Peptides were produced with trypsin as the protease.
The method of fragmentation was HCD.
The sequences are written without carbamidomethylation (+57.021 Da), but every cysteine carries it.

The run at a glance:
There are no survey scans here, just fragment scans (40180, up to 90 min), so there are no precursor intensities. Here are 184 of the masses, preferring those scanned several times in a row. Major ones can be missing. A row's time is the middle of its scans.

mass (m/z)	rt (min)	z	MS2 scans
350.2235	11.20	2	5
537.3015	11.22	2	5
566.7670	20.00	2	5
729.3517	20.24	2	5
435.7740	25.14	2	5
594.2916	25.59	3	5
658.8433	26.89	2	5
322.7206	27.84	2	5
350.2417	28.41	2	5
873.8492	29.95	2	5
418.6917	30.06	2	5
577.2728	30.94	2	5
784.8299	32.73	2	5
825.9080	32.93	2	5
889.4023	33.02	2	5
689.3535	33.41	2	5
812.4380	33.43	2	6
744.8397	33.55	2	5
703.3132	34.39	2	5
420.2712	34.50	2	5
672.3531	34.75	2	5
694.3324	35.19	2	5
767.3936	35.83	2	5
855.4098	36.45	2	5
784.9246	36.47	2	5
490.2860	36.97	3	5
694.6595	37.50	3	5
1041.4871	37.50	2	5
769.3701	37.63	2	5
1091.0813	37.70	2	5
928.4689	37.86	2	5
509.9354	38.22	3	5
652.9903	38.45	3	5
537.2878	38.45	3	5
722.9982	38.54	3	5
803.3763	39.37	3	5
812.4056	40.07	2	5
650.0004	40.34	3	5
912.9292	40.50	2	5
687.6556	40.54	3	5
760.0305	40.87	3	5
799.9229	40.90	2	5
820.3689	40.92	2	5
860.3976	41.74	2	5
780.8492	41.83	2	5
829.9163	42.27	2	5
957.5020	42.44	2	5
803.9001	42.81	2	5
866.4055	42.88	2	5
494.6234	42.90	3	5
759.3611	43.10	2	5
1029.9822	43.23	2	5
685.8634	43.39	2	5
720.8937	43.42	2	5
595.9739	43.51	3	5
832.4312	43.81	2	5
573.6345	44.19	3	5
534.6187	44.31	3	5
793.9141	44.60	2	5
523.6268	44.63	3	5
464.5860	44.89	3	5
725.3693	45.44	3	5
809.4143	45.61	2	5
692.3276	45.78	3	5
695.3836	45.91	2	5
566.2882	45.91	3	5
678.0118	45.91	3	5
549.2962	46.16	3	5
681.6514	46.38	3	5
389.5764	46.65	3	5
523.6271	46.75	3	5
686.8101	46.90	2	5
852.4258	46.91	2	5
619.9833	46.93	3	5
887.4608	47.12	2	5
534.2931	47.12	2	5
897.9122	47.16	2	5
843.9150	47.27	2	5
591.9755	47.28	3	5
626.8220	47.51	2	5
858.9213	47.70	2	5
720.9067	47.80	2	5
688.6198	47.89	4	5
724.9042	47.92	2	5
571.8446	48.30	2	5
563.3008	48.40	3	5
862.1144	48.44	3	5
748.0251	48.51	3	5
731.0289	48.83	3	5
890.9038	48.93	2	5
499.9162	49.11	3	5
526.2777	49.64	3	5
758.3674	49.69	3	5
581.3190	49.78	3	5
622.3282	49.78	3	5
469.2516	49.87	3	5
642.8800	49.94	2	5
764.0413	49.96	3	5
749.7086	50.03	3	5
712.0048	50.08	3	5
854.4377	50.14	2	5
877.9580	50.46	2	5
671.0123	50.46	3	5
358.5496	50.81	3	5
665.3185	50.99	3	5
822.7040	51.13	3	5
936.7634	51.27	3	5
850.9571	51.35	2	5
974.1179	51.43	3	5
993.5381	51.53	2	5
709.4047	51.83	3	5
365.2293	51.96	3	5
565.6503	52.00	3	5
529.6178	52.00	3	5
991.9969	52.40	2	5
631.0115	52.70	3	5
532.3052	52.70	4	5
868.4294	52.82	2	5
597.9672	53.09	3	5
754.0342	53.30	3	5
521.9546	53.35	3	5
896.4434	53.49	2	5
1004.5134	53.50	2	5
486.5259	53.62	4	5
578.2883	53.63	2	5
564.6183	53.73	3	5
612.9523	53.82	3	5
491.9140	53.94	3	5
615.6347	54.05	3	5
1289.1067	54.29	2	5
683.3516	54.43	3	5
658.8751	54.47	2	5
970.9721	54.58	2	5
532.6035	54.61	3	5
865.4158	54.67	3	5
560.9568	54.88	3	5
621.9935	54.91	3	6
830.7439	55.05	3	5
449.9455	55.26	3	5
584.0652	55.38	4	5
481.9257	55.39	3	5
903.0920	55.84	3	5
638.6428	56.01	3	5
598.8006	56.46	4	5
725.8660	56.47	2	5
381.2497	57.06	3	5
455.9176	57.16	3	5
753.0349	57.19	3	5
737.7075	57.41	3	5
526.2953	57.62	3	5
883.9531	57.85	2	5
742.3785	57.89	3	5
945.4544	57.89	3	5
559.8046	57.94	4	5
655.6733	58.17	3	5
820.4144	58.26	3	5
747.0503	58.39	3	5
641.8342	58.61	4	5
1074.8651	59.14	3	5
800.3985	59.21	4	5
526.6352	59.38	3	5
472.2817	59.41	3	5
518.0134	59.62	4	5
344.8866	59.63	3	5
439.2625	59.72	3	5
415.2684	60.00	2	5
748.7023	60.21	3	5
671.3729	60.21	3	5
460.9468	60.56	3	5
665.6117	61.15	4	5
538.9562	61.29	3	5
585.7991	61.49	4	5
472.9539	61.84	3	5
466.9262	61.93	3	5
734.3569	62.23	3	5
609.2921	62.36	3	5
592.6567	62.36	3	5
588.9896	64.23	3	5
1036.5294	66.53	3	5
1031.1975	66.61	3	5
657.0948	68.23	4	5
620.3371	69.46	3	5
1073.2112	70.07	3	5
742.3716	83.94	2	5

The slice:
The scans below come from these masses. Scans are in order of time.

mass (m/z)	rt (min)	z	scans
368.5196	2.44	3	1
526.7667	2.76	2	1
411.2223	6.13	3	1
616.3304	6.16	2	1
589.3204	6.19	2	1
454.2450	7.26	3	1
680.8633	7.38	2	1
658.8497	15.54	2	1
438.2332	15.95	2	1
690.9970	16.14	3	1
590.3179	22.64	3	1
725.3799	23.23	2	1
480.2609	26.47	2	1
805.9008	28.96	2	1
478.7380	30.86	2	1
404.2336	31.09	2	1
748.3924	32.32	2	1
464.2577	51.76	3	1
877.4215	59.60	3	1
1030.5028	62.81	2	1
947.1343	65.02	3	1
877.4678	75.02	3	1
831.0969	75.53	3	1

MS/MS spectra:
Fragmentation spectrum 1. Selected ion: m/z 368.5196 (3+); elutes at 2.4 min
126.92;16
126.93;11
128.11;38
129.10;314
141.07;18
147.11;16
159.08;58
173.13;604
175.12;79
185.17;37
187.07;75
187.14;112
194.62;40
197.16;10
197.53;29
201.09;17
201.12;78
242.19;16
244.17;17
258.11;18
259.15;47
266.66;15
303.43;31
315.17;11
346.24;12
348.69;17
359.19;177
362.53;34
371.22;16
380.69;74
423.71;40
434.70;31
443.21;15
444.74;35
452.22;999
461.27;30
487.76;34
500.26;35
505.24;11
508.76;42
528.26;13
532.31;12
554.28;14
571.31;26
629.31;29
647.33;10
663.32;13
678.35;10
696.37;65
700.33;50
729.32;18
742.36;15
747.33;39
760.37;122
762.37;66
Candidates: {"SLGEAEEGRR": "99%"}
What each peak is: internal GE-CO (159.08), a(2) (173.13), y(1) (175.12), internal GE (187.07), y(3)++ (194.62), internal EA (201.09), b(2) (201.12), internal GEA (258.11), y(4)++ (259.15), y(6)++ (359.19), y(3)-NH3 (371.22), y(7)++ (423.71), y(8)-H2O++ (443.21), y(8)++ (452.22), y(4)-NH3 (500.26), y(9)++ (508.76), y(5)-NH3 (629.31), y(6)-NH3 (700.33)

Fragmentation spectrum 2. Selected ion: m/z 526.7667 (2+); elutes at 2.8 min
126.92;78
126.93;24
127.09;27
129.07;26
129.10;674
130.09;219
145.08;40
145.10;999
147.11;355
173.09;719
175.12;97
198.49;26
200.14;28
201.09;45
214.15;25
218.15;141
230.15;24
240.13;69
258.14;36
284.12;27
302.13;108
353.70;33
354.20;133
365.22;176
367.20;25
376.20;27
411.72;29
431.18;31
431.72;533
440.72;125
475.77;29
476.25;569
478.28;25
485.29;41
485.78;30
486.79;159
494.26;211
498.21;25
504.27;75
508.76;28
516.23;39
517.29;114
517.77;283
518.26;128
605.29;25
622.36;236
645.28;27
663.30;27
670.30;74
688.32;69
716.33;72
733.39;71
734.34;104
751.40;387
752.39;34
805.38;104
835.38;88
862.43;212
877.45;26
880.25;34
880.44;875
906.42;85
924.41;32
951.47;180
Candidates: {"TAEEKEFAK": "99%"}
What each peak is: y(1)-H2O (129.10), y(1)-NH3 (130.09), a(2) (145.10), y(1) (147.11), b(2) (173.09), y(2)-H2O (200.14), internal AE (201.09), y(2) (218.15), internal EK-CO (230.15), internal EK-H2O (240.13), internal EK (258.14), b(3)-H2O (284.12), b(3) (302.13), y(3) (365.22), y(6)-H2O++ (367.20), y(6)++ (376.20), b(4) (431.18), y(7)-H2O++ (431.72), y(7)++ (440.72), y(8)++ (476.25), y(4) (494.26), internal EEKE (516.23), parent-H2O++ (517.77), parent-NH3++ (518.26), y(5) (622.36), b(6)-H2O (670.30), b(6) (688.32), y(6)-H2O (733.39), y(6) (751.40), b(7) (835.38), y(7)-H2O (862.43), y(7) (880.44), b(8) (906.42), y(8) (951.47)

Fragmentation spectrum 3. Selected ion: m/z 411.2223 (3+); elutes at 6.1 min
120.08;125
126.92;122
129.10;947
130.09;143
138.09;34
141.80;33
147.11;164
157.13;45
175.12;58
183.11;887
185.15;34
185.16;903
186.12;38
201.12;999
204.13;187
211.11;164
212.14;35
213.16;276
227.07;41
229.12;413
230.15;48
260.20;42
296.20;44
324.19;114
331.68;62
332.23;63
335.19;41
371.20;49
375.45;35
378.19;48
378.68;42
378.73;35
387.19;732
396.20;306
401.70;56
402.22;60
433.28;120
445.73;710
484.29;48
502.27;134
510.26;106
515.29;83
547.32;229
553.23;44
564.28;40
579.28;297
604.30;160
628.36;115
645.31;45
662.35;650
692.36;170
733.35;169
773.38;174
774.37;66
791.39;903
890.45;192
Candidates: {"EVIVEDNTKGK": "99%"}
What each peak is: y(1)-H2O (129.10), y(1)-NH3 (130.09), y(1) (147.11), internal VI-CO (185.16), y(2)-H2O (186.12), a(2) (201.12), y(2) (204.13), b(2)-H2O (211.11), internal TK-H2O (212.14), internal VI (213.16), b(2) (229.12), internal TK (230.15), b(3)-H2O (324.19), y(6)++ (331.68), y(3) (332.23), y(9)+++ (335.19), y(7)-H2O++ (387.19), y(7)++ (396.20), y(4) (433.28), y(8)++ (445.73), y(9)++ (502.27), y(5) (547.32), y(6)-NH3 (645.31), y(6) (662.35), y(7)-H2O (773.38), y(7)-NH3 (774.37), y(7) (791.39), y(8) (890.45)

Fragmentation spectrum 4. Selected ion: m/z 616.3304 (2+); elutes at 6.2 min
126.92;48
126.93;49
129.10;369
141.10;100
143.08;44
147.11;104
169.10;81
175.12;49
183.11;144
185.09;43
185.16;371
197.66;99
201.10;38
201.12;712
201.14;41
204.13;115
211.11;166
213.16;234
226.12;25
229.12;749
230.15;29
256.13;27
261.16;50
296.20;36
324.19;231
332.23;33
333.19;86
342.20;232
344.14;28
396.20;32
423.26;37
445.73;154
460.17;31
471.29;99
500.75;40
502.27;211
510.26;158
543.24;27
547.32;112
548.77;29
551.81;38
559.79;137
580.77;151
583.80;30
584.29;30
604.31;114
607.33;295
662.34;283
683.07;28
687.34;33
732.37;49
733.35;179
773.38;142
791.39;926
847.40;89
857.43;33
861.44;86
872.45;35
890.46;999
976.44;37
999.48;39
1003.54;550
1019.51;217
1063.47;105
Same neutral mass as scan 3, at another charge and at about the same time. Recurring here: scan 3's y(3), y(5), y(6), y(7), y(7)++, y(8), y(8)++ and y(9)++.
Candidates: {"EVIVEDNTKGK": "99%"}
What each peak is: y(1)-H2O (129.10), y(1) (147.11), internal VI-CO (185.16), a(2) (201.12), y(2) (204.13), b(2)-H2O (211.11), internal VI (213.16), b(2) (229.12), internal TK (230.15), b(3)-H2O (324.19), y(3) (332.23), b(3) (342.20), internal VED (344.14), y(7)++ (396.20), b(4)-H2O (423.26), y(8)++ (445.73), internal EDNT (460.17), y(9)++ (502.27), y(5) (547.32), y(10)++ (551.81), parent-H2O++ (607.33), y(6) (662.34), y(7)-H2O (773.38), y(7) (791.39), y(8)-H2O (872.45), y(8) (890.46), y(9) (1003.54)

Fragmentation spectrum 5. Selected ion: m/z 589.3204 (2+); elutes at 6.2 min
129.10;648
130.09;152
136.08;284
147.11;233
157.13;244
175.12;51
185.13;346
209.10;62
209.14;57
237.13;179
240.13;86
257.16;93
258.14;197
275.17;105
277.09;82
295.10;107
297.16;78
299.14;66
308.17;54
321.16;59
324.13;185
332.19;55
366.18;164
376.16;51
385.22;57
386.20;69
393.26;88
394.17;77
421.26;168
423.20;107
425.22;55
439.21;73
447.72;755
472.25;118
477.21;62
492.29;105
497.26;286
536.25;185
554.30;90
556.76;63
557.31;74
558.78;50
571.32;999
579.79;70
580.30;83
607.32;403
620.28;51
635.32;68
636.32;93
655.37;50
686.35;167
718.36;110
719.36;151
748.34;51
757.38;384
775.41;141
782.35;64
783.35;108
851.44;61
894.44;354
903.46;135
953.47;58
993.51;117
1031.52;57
Candidates: {"AIVHADPAQQK": "99%"}
What each peak is: y(1)-H2O (129.10), y(1)-NH3 (130.09), y(1) (147.11), a(2) (157.13), b(2) (185.13), internal HA (209.10), internal VH-CO (209.14), internal VH (237.13), y(2)-H2O (257.16), y(2)-NH3 (258.14), y(2) (275.17), internal PAQ (297.16), internal VHA (308.17), internal HAD (324.13), y(3)-H2O (385.22), y(3)-NH3 (386.20), a(4) (393.26), b(4) (421.26), internal VHAD (423.20), internal PAQQ (425.22), y(8)-NH3++ (439.21), y(8)++ (447.72), b(5) (492.29), y(9)++ (497.26), y(5)-NH3 (554.30), y(5) (571.32), b(6) (607.32), y(6) (686.35), y(7) (757.38), b(8) (775.41), y(8) (894.44), b(9) (903.46), y(9) (993.51), b(10) (1031.52)

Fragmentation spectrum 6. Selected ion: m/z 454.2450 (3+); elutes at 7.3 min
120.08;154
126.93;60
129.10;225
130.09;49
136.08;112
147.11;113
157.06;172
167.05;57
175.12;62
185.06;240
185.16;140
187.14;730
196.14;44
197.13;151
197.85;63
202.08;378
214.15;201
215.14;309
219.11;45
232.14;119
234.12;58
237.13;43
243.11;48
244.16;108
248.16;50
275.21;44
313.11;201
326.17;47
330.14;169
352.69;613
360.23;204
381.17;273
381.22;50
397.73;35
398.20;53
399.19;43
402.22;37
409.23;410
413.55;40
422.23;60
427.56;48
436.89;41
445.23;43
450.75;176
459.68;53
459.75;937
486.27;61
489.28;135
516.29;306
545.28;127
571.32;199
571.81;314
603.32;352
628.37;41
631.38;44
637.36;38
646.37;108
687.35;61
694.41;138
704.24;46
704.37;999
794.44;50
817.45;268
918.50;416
Candidates: {"SNQITITNEKGR": "99%"}
What each peak is: y(1) (175.12), b(2)-NH3 (185.06), internal IT-CO (187.14), internal IT-H2O (197.13), b(2) (202.08), internal IT (215.14), y(2) (232.14), internal NQ (243.11), b(3)-NH3 (313.11), b(3) (330.14), y(6)++ (352.69), y(3) (360.23), y(7)++ (409.23), y(8)-H2O++ (450.75), y(8)++ (459.75), y(4) (489.28), y(9)++ (516.29), y(10)-H2O++ (571.32), y(10)-NH3++ (571.81), y(5) (603.32), y(6)-NH3 (687.35), y(6) (704.37), y(7) (817.45), y(8) (918.50)

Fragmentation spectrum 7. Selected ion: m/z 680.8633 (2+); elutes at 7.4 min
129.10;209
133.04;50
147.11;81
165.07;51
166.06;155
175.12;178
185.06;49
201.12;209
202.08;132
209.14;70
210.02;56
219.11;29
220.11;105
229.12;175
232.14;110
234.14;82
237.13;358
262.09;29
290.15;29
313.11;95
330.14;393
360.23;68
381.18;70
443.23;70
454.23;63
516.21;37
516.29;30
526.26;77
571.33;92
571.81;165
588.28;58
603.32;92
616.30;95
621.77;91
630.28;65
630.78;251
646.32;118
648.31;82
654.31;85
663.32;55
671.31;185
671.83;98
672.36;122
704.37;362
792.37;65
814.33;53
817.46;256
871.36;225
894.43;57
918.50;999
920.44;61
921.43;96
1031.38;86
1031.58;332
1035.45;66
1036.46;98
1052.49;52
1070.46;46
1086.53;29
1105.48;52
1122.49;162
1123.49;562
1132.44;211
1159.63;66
The same neutral mass as scan 6, in a different charge state and at about the same time. The peaks in common include scan 6's y(1), y(2), y(3), y(5), y(6), y(7), y(8) and y(9)++.
Candidates: {"SNQITITNEKGR": "99%"}
What each peak is: y(1) (175.12), b(2)-NH3 (185.06), b(2) (202.08), y(2) (232.14), b(3)-NH3 (313.11), b(3) (330.14), y(3) (360.23), b(4) (443.23), y(9)++ (516.29), b(5)-H2O (526.26), y(10)-H2O++ (571.33), y(10)-NH3++ (571.81), y(5) (603.32), parent-NH3++ (672.36), y(6) (704.37), y(7) (817.46), y(8) (918.50), y(9) (1031.58)

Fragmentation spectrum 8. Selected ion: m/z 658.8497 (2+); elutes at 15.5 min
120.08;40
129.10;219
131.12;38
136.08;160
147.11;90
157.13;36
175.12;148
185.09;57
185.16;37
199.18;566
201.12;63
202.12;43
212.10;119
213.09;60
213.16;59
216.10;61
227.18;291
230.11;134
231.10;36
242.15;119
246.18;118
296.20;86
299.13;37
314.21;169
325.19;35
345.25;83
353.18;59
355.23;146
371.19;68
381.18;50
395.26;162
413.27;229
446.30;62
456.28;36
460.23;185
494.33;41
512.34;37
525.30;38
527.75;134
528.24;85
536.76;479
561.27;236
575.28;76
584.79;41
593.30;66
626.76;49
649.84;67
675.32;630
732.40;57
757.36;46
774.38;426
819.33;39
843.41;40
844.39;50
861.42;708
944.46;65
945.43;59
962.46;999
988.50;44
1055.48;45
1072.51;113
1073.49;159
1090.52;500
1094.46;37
Candidates: {"LLQTSVNTGNNR": "99%"}
What each peak is: y(1) (175.12), a(2) (199.18), internal QT-CO (202.12), internal QT-H2O (212.10), internal NT (216.10), b(2) (227.18), internal QT (230.11), internal LQ (242.15), b(3) (355.23), b(4) (456.28), y(4) (460.23), b(5)-H2O (525.30), y(10)-H2O++ (536.76), y(5) (561.27), y(11)-H2O++ (593.30), parent-H2O++ (649.84), y(6) (675.32), y(7)-NH3 (757.36), y(7) (774.38), y(8)-H2O (843.41), y(8)-NH3 (844.39), y(8) (861.42), y(9)-NH3 (945.43), y(9) (962.46), y(10)-H2O (1072.51), y(10)-NH3 (1073.49), y(10) (1090.52)

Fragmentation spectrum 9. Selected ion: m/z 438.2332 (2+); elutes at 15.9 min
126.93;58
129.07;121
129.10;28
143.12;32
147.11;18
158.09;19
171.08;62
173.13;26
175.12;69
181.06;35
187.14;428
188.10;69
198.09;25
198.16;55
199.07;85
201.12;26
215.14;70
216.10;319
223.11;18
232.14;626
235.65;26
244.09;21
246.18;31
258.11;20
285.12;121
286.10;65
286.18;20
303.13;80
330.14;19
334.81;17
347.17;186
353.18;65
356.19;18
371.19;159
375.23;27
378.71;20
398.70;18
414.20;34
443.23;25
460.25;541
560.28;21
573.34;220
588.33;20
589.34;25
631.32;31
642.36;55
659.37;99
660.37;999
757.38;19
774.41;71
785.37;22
Candidates: {"TNSLLDGR": "99%"}
What each peak is: y(1)-NH3 (158.09), internal SL-CO (173.13), y(1) (175.12), a(2) (188.10), b(2)-H2O (198.09), b(2)-NH3 (199.07), internal SL (201.12), b(2) (216.10), y(2) (232.14), b(3)-H2O (285.12), b(3)-NH3 (286.10), b(3) (303.13), y(3)-NH3 (330.14), y(3) (347.17), y(7)-H2O++ (378.71), y(4)-NH3 (443.23), y(4) (460.25), y(5) (573.34), y(6)-H2O (642.36), y(6) (660.37), y(7)-NH3 (757.38), y(7) (774.41)

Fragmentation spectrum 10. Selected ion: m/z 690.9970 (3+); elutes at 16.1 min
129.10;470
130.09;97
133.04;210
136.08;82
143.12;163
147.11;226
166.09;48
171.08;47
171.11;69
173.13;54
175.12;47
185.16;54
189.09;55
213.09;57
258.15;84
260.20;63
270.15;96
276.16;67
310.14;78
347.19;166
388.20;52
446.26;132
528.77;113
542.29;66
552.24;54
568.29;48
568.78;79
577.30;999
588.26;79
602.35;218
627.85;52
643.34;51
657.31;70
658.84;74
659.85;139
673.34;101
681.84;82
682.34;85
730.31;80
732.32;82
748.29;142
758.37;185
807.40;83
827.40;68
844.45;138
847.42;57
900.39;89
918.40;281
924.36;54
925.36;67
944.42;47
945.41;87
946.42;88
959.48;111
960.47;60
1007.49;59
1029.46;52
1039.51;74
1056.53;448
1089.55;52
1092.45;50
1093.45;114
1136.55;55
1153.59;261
Candidates: {"GLKDQTDCPPDNQGVVAEK": "99%"}
What each peak is: y(1)-H2O (129.10), y(1)-NH3 (130.09), C(cam) immonium (133.04), a(2) (143.12), y(1) (147.11), b(2) (171.11), internal PD (213.09), y(2)-H2O (258.15), y(2) (276.16), internal PPD (310.14), y(3) (347.19), y(4) (446.26), y(10)++ (528.77), b(5) (542.29), internal PPDNQ (552.24), y(11)-H2O++ (568.29), y(11)-NH3++ (568.78), y(11)++ (577.30), y(6) (602.35), b(6) (643.34), y(12)++ (657.31), b(7) (758.37), y(8) (844.45), b(8)-H2O (900.39), b(8) (918.40), y(9) (959.48), y(18)++ (1007.49), y(10)-NH3 (1039.51), y(10) (1056.53), y(11)-NH3 (1136.55), y(11) (1153.59)

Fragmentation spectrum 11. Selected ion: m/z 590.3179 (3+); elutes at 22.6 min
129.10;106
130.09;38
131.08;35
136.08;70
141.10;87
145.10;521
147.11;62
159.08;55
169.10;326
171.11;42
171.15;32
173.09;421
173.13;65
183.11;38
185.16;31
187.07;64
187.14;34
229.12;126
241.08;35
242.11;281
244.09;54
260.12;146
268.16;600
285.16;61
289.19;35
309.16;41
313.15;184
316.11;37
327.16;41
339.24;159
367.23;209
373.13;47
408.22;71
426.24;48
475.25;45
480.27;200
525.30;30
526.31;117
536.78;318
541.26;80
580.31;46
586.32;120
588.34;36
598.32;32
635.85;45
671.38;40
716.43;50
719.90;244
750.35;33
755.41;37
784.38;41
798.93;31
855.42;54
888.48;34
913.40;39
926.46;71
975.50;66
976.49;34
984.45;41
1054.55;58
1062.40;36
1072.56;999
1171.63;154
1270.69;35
Candidates: {"TASAPAVVPSGDKIGEAAK": "99%"}
What each peak is: y(1)-H2O (129.10), y(1)-NH3 (130.09), internal AS-CO (131.08), internal AP-CO (141.10), y(3)++ (145.10), y(1) (147.11), internal AS (159.08), internal AP (169.10), internal AV (171.11), b(2) (173.09), internal GE (187.07), b(3)-H2O (242.11), b(3) (260.12), internal PAV (268.16), y(3) (289.19), b(4)-H2O (313.15), internal ASAP (327.16), internal PAVV (367.23), y(5) (475.25), y(11)++ (536.78), b(7)-H2O (580.31), y(12)++ (586.32), y(6) (588.34), b(7) (598.32), y(13)++ (635.85), y(14)++ (671.38), y(7) (716.43), y(15)++ (719.90), y(16)++ (755.41), y(17)++ (798.93), y(9) (888.48), y(10) (975.50), y(11)-H2O (1054.55), y(11) (1072.56), y(12) (1171.63), y(13) (1270.69)

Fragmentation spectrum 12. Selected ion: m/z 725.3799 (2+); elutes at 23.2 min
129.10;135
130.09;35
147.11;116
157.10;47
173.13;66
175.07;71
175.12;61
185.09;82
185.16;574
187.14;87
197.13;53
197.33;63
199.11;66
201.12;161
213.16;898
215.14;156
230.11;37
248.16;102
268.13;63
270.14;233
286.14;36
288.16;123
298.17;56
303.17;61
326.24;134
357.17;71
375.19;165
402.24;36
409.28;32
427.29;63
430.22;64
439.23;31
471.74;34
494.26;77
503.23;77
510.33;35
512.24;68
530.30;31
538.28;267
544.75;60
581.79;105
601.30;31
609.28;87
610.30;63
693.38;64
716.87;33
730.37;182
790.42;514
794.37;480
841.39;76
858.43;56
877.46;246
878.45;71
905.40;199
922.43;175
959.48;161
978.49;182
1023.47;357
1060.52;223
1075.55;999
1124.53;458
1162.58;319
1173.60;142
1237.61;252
Candidates: {"VLLTTQGQDM(+15.99)VTK": "90%"}
What each peak is: y(1)-H2O (129.10), y(1)-NH3 (130.09), y(1) (147.11), internal VT-CO (173.13), a(2) (185.16), internal LT-CO (187.14), internal LT-H2O (197.13), internal VT (201.12), b(2) (213.16), internal LT (215.14), internal TQ (230.11), y(2) (248.16), b(3) (326.24), b(4)-H2O (409.28), b(4) (427.29), y(4) (494.26), y(9)-H2O++ (503.23), b(5)-H2O (510.33), y(9)++ (512.24), y(5) (609.28), y(11)-H2O++ (610.30), parent-CH4SO++ (693.38), parent-NH3++ (716.87), y(7)-CH4SO (730.37), y(7) (794.37), y(8)-CH4SO (858.43), y(8)-NH3 (905.40), y(8) (922.43), y(9)-CH4SO (959.48), y(9) (1023.47), y(10)-CH4SO (1060.52), y(10) (1124.53), y(11)-CH4SO (1173.60), y(11) (1237.61)

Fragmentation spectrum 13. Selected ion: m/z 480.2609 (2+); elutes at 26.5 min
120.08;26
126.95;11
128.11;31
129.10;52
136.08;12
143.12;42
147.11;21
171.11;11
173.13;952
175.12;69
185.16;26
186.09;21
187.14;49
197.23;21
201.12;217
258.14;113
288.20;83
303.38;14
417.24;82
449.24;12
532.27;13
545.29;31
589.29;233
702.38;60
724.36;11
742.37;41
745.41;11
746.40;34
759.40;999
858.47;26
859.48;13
Candidates: {"TVGLGDELR": "99%"}
What each peak is: internal GL-CO (143.12), internal GL (171.11), a(2) (173.13), y(1) (175.12), b(2) (201.12), b(3) (258.14), y(2) (288.20), y(3) (417.24), y(4) (532.27), y(5) (589.29), y(6) (702.38), y(7)-NH3 (742.37), y(7) (759.40), y(8) (858.47)

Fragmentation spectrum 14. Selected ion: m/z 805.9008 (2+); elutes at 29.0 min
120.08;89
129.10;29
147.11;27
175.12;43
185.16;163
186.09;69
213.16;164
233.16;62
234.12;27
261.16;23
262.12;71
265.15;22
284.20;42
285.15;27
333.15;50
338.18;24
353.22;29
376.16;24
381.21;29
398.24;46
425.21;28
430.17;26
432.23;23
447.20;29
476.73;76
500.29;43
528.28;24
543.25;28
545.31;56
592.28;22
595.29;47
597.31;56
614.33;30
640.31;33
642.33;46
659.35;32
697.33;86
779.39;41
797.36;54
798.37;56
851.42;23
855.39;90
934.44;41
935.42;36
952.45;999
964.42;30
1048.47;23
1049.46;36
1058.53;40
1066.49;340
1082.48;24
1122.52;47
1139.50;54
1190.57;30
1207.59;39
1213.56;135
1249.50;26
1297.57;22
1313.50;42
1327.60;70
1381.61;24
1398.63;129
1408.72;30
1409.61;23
Candidates: {"LVANFNPGTGSQSYR": "99%"}
What each peak is: F immonium (120.08), y(1) (175.12), a(2) (185.16), internal AN (186.09), b(2) (213.16), internal NF-CO (234.12), internal NF (262.12), b(3) (284.20), internal VAN (285.15), internal ANF (333.15), y(2) (338.18), internal NFN (376.16), b(4)-NH3 (381.21), b(4) (398.24), y(3) (425.21), internal VANF (432.23), internal ANFN (447.20), y(9)++ (476.73), b(5)-NH3 (528.28), b(5) (545.31), y(5) (640.31), b(6)-NH3 (642.33), b(6) (659.35), y(6) (697.33), y(7) (798.37), y(8) (855.39), y(9)-H2O (934.44), y(9)-NH3 (935.42), y(9) (952.45), y(10)-H2O (1048.47), y(10)-NH3 (1049.46), b(11) (1058.53), y(10) (1066.49), y(11) (1213.56), y(12) (1327.60), y(13)-NH3 (1381.61), y(13) (1398.63)

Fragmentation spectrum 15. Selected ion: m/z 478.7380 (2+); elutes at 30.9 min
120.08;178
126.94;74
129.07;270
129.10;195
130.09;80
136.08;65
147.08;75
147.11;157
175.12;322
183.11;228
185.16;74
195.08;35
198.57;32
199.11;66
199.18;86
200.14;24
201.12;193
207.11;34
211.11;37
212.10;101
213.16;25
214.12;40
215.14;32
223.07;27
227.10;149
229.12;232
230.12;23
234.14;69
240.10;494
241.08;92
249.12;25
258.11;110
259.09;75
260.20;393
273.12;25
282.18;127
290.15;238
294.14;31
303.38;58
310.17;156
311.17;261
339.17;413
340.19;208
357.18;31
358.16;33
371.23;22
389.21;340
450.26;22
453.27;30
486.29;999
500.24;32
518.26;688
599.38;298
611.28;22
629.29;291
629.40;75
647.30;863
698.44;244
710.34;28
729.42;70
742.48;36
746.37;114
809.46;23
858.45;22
Candidates: {"(-17.03)-QVVEEVDR": "99%"}
What each peak is: y(1) (175.12), a(2) (183.11), b(2) (211.11), y(2)-NH3 (273.12), a(3) (282.18), y(2) (290.15), b(3) (310.17), internal VEE (358.16), y(3) (389.21), y(4)-H2O (500.24), y(4) (518.26), y(5)-H2O (629.29), y(5) (647.30), y(6) (746.37)

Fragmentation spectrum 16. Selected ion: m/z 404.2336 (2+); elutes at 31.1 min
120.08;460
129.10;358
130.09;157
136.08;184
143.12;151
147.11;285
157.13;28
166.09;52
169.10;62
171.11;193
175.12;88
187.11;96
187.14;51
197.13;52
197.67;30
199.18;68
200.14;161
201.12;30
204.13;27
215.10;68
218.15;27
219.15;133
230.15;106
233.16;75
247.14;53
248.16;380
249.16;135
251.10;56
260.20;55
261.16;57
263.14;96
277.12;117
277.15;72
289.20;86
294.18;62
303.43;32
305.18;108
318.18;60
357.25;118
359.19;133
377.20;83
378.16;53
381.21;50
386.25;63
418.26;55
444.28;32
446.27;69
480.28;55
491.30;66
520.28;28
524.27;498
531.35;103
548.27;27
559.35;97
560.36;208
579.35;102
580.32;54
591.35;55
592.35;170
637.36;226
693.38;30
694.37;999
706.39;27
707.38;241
Candidates: {"LGIFETK": "99%"}
What each peak is: F immonium (120.08), y(1)-H2O (129.10), y(1)-NH3 (130.09), a(2) (143.12), y(1) (147.11), b(2) (171.11), y(2)-H2O (230.15), internal IF-CO (233.16), y(2) (248.16), internal IF (261.16), internal FE (277.12), internal GIF (318.18), y(3)-H2O (359.19), y(3) (377.20), internal FET (378.16), y(4) (524.27), y(5) (637.36), y(6) (694.37)

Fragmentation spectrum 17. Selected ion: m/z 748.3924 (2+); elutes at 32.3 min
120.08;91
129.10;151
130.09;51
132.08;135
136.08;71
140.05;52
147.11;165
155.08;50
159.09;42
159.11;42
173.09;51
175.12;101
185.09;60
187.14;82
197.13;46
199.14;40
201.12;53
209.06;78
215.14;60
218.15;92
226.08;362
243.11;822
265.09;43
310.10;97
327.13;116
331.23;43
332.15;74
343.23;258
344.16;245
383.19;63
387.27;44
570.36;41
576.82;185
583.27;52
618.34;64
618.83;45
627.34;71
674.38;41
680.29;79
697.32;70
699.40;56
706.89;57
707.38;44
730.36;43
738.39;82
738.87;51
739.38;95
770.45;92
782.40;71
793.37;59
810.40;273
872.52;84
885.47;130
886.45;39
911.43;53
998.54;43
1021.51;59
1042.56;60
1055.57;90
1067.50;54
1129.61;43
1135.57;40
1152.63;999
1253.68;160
Candidates: {"NQTPGLDAENIPVK": "99%"}
What each peak is: y(1)-H2O (129.10), y(1)-NH3 (130.09), y(1) (147.11), internal PG (155.08), internal PV (197.13), b(2)-NH3 (226.08), b(2) (243.11), b(3)-NH3 (327.13), y(3) (343.23), b(3) (344.16), internal PGLD (383.19), y(5) (570.36), y(11)++ (576.82), internal PGLDAE (583.27), y(12)-H2O++ (618.34), y(12)-NH3++ (618.83), y(12)++ (627.34), y(6) (699.40), parent-H2O++ (739.38), y(7) (770.45), y(8) (885.47), y(9) (998.54), y(10) (1055.57), y(11) (1152.63), y(12) (1253.68)

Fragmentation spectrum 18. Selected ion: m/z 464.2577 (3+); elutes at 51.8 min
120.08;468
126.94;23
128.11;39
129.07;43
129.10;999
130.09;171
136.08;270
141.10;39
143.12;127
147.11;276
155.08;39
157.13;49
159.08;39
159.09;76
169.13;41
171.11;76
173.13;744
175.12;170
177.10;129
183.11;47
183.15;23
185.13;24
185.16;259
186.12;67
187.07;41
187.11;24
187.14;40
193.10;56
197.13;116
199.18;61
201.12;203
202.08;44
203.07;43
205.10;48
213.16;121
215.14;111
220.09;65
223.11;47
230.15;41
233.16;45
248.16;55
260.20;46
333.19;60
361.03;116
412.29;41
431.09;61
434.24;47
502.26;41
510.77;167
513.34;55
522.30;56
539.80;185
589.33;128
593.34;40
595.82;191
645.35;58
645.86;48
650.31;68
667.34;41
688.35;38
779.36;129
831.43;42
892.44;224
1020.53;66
Candidates: {"TVGIKLESETWK": "99%"}
What each peak is: y(1)-H2O (129.10), y(1)-NH3 (130.09), y(1) (147.11), W immonium (159.09), a(2) (173.13), b(2)-H2O (183.11), b(2) (201.12), a(3) (230.15), y(2) (333.19), internal GIKL (412.29), y(3) (434.24), y(8)-NH3++ (502.26), y(8)++ (510.77), y(10)++ (595.82), y(11)++ (645.35), y(5) (650.31), y(6) (779.36), y(7) (892.44), y(8) (1020.53)

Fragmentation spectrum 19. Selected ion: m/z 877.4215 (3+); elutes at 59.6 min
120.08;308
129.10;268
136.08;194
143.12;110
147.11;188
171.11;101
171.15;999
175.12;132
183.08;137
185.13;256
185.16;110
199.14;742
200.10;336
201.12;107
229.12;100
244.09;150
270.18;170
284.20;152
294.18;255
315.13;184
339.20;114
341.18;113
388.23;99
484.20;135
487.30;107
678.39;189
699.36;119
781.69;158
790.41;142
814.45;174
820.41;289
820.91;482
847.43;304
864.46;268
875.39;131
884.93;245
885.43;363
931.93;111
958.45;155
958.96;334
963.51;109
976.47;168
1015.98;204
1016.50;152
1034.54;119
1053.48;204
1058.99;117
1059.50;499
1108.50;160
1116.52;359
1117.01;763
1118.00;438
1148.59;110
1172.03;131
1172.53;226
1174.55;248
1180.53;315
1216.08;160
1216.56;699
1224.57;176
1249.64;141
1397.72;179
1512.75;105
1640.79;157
Candidates: {"VVAQDSNFEGADFTN(+0.98)AVADRVEFK": "50%", "VVAQDSN(+0.98)FEGADFTNAVADRVEFK": "25%", "VVAQDSNFEGADFTNAVADRVEFK via the M+1 peak": "10%"}
What each peak is, assuming the first: F immonium (120.08), y(1)-H2O (129.10), internal VA-CO (143.12), y(1) (147.11), internal VA (171.11), a(2) (171.15), b(2) (199.14), internal AQ (200.10), internal VE-CO (201.12), internal VE (229.12), b(3) (270.18), y(2) (294.18), y(5) (678.39), y(12)++ (699.36), y(15)++ (820.91), y(7)-NH3 (847.43), y(7) (864.46), y(16)++ (885.43), y(17)++ (958.96), y(8) (963.51), y(18)++ (1015.98), y(19)++ (1059.50), y(20)-NH3++ (1108.50), y(20)++ (1117.01), y(21)-H2O++ (1172.03), y(21)-NH3++ (1172.53), y(22)++ (1216.56), y(12) (1397.72), y(13) (1512.75), y(15) (1640.79)

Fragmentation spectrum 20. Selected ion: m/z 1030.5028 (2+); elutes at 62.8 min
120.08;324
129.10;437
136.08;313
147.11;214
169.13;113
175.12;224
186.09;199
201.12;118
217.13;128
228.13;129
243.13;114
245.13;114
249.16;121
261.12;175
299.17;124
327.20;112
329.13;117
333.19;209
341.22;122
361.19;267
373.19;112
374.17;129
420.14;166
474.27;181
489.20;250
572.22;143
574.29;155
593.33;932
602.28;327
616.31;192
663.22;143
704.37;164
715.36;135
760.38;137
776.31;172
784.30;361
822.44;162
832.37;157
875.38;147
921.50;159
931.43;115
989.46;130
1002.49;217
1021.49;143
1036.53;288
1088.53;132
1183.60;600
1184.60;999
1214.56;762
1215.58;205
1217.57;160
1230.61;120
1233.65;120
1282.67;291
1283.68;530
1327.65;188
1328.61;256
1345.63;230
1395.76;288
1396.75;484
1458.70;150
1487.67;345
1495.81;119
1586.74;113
Candidates: {"GADCCVLVFDVTQPTTFK via the M+2 peak": "90%"}
What each peak is: F immonium (120.08), y(1)-H2O (129.10), y(1) (147.11), internal CVL (373.19), internal CCV (420.14), y(5) (593.33), b(6) (663.22), y(6)-NH3 (704.37), b(7) (776.31), y(7) (822.44), b(8) (875.38), y(8) (921.50), y(9) (1036.53), y(10) (1183.60), y(10) iso1 (1184.60), y(11) (1282.67), y(11) iso1 (1283.68), y(12) (1395.76)

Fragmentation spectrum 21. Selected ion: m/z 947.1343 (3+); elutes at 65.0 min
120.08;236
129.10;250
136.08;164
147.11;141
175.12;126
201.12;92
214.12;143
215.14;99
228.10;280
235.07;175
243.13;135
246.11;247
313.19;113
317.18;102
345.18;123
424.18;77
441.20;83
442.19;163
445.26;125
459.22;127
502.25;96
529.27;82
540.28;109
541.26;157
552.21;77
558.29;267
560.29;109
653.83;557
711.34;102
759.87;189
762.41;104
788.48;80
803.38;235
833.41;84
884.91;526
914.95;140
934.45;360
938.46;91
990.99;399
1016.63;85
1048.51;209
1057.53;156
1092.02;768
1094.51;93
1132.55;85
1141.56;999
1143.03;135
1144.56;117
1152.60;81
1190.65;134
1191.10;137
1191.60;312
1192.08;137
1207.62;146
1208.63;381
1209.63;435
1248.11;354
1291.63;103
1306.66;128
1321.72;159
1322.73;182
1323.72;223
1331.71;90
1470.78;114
Candidates: {"SSAVNVVSDLVYSPDGAYLAVGDDNRR": "99%"}
What each peak is: Y immonium (136.08), y(1) (175.12), internal VN (214.12), b(3)-H2O (228.10), b(3) (246.11), internal VNV (313.19), a(4) (317.18), b(4) (345.18), b(5)-H2O (441.20), b(5)-NH3 (442.19), y(3) (445.26), b(5) (459.22), b(6)-H2O (540.28), b(6)-NH3 (541.26), b(6) (558.29), y(4) (560.29), y(12)++ (653.83), y(13)++ (711.34), y(14)++ (759.87), y(15)++ (803.38), y(16)++ (884.91), y(17)++ (934.45), y(18)++ (990.99), y(19)++ (1048.51), y(20)++ (1092.02), y(21)-H2O++ (1132.55), y(21)++ (1141.56), y(22)++ (1191.10), y(22)++ iso1 (1191.60), y(23)++ (1248.11), y(12) (1306.66)

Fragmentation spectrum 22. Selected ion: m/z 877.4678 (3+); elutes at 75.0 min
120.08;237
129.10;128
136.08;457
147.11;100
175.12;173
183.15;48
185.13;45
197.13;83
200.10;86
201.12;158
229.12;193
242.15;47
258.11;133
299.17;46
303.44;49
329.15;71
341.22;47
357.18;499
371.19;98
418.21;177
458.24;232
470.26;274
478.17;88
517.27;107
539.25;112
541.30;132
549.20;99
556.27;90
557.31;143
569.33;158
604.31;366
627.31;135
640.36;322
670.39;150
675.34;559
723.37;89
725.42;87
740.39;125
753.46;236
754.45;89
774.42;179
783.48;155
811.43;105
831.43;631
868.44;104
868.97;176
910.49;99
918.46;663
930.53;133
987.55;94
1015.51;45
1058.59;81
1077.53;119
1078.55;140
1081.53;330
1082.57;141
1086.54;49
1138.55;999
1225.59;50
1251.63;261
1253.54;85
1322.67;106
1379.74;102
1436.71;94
Candidates: {"VEQIVAIAQELNALGYSGVASVNER": "99%"}
What each peak is: Y immonium (136.08), y(1) (175.12), internal AI (185.13), internal AQ (200.10), a(2) (201.12), b(2) (229.12), internal QI (242.15), internal EQ (258.11), internal LNA (299.17), internal AQE (329.15), internal QIV (341.22), b(3) (357.18), internal EQI (371.19), y(3) (418.21), b(4) (470.26), y(4) (517.27), b(5) (569.33), y(5) (604.31), b(6) (640.36), y(6) (675.34), b(7) (753.46), y(7) (774.42), y(8) (831.43), y(9) (918.46), y(10) (1081.53), y(11) (1138.55), y(12) (1251.63), y(13) (1322.67), b(13) (1379.74), y(14) (1436.71)

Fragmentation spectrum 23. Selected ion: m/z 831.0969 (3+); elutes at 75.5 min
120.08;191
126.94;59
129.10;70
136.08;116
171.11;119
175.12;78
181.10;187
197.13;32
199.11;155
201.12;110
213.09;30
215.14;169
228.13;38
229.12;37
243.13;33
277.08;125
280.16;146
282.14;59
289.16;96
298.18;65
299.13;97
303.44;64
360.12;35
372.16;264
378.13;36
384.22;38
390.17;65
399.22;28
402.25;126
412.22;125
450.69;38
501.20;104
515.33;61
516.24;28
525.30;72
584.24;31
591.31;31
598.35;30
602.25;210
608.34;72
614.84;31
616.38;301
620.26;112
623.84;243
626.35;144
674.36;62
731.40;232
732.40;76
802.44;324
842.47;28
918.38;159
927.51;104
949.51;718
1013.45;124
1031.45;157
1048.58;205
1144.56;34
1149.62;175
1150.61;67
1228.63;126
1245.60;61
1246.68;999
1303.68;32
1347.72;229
Candidates: {"ELM(+15.99)ETPSNLLTPTVFADTLINR": "99%"}
What each peak is: F immonium (120.08), internal TP-CO (171.11), y(1) (175.12), internal TP-H2O (181.10), internal TP (199.11), internal TV (201.12), a(2) (215.14), internal NL (228.13), b(2) (243.13), internal M(+15.99)E (277.08), internal PTV-H2O (280.16), y(2) (289.16), internal PTV (298.18), internal PSN (299.13), internal M(+15.99)ET-H2O (360.12), b(3)-H2O (372.16), internal M(+15.99)ET (378.13), b(3) (390.17), internal TPTV (399.22), y(3) (402.25), internal PSNL (412.22), b(4)-H2O (501.20), y(4) (515.33), internal PSNLL (525.30), b(5)-H2O (602.25), y(11)-H2O++ (614.84), y(5) (616.38), b(5) (620.26), y(11)++ (623.84), internal PSNLLT (626.35), y(12)++ (674.36), y(6) (731.40), y(7) (802.44), b(8) (918.38), y(17)-H2O++ (927.51), y(8) (949.51), b(9)-H2O (1013.45), y(9) (1048.58), y(10) (1149.62), b(11) (1245.60), y(11) (1246.68), y(12) (1347.72)

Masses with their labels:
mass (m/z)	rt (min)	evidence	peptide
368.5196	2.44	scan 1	SLGEAEEGRR
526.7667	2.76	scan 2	TAEEKEFAK
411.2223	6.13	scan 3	EVIVEDNTKGK
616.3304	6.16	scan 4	EVIVEDNTKGK
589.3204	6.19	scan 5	AIVHADPAQQK
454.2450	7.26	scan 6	SNQITITNEKGR
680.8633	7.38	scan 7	SNQITITNEKGR
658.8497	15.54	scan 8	LLQTSVNTGNNR
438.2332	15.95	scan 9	TNSLLDGR
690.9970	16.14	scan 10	GLKDQTDCPPDNQGVVAEK
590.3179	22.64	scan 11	TASAPAVVPSGDKIGEAAK
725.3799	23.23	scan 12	VLLTTQGQDM(+15.99)VTK
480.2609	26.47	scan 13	TVGLGDELR
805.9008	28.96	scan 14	LVANFNPGTGSQSYR
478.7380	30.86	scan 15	(-17.03)-QVVEEVDR
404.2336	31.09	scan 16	LGIFETK
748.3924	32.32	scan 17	NQTPGLDAENIPVK
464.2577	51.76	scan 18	TVGIKLESETWK
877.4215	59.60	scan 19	VVAQDSNFEGADFTN(+0.98)AVADRVEFK (uncertain)
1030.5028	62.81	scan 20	GADCCVLVFDVTQPTTFK via the M+2 peak
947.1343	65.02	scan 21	SSAVNVVSDLVYSPDGAYLAVGDDNRR
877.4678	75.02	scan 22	VEQIVAIAQELNALGYSGVASVNER
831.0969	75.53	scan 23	ELM(+15.99)ETPSNLLTPTVFADTLINR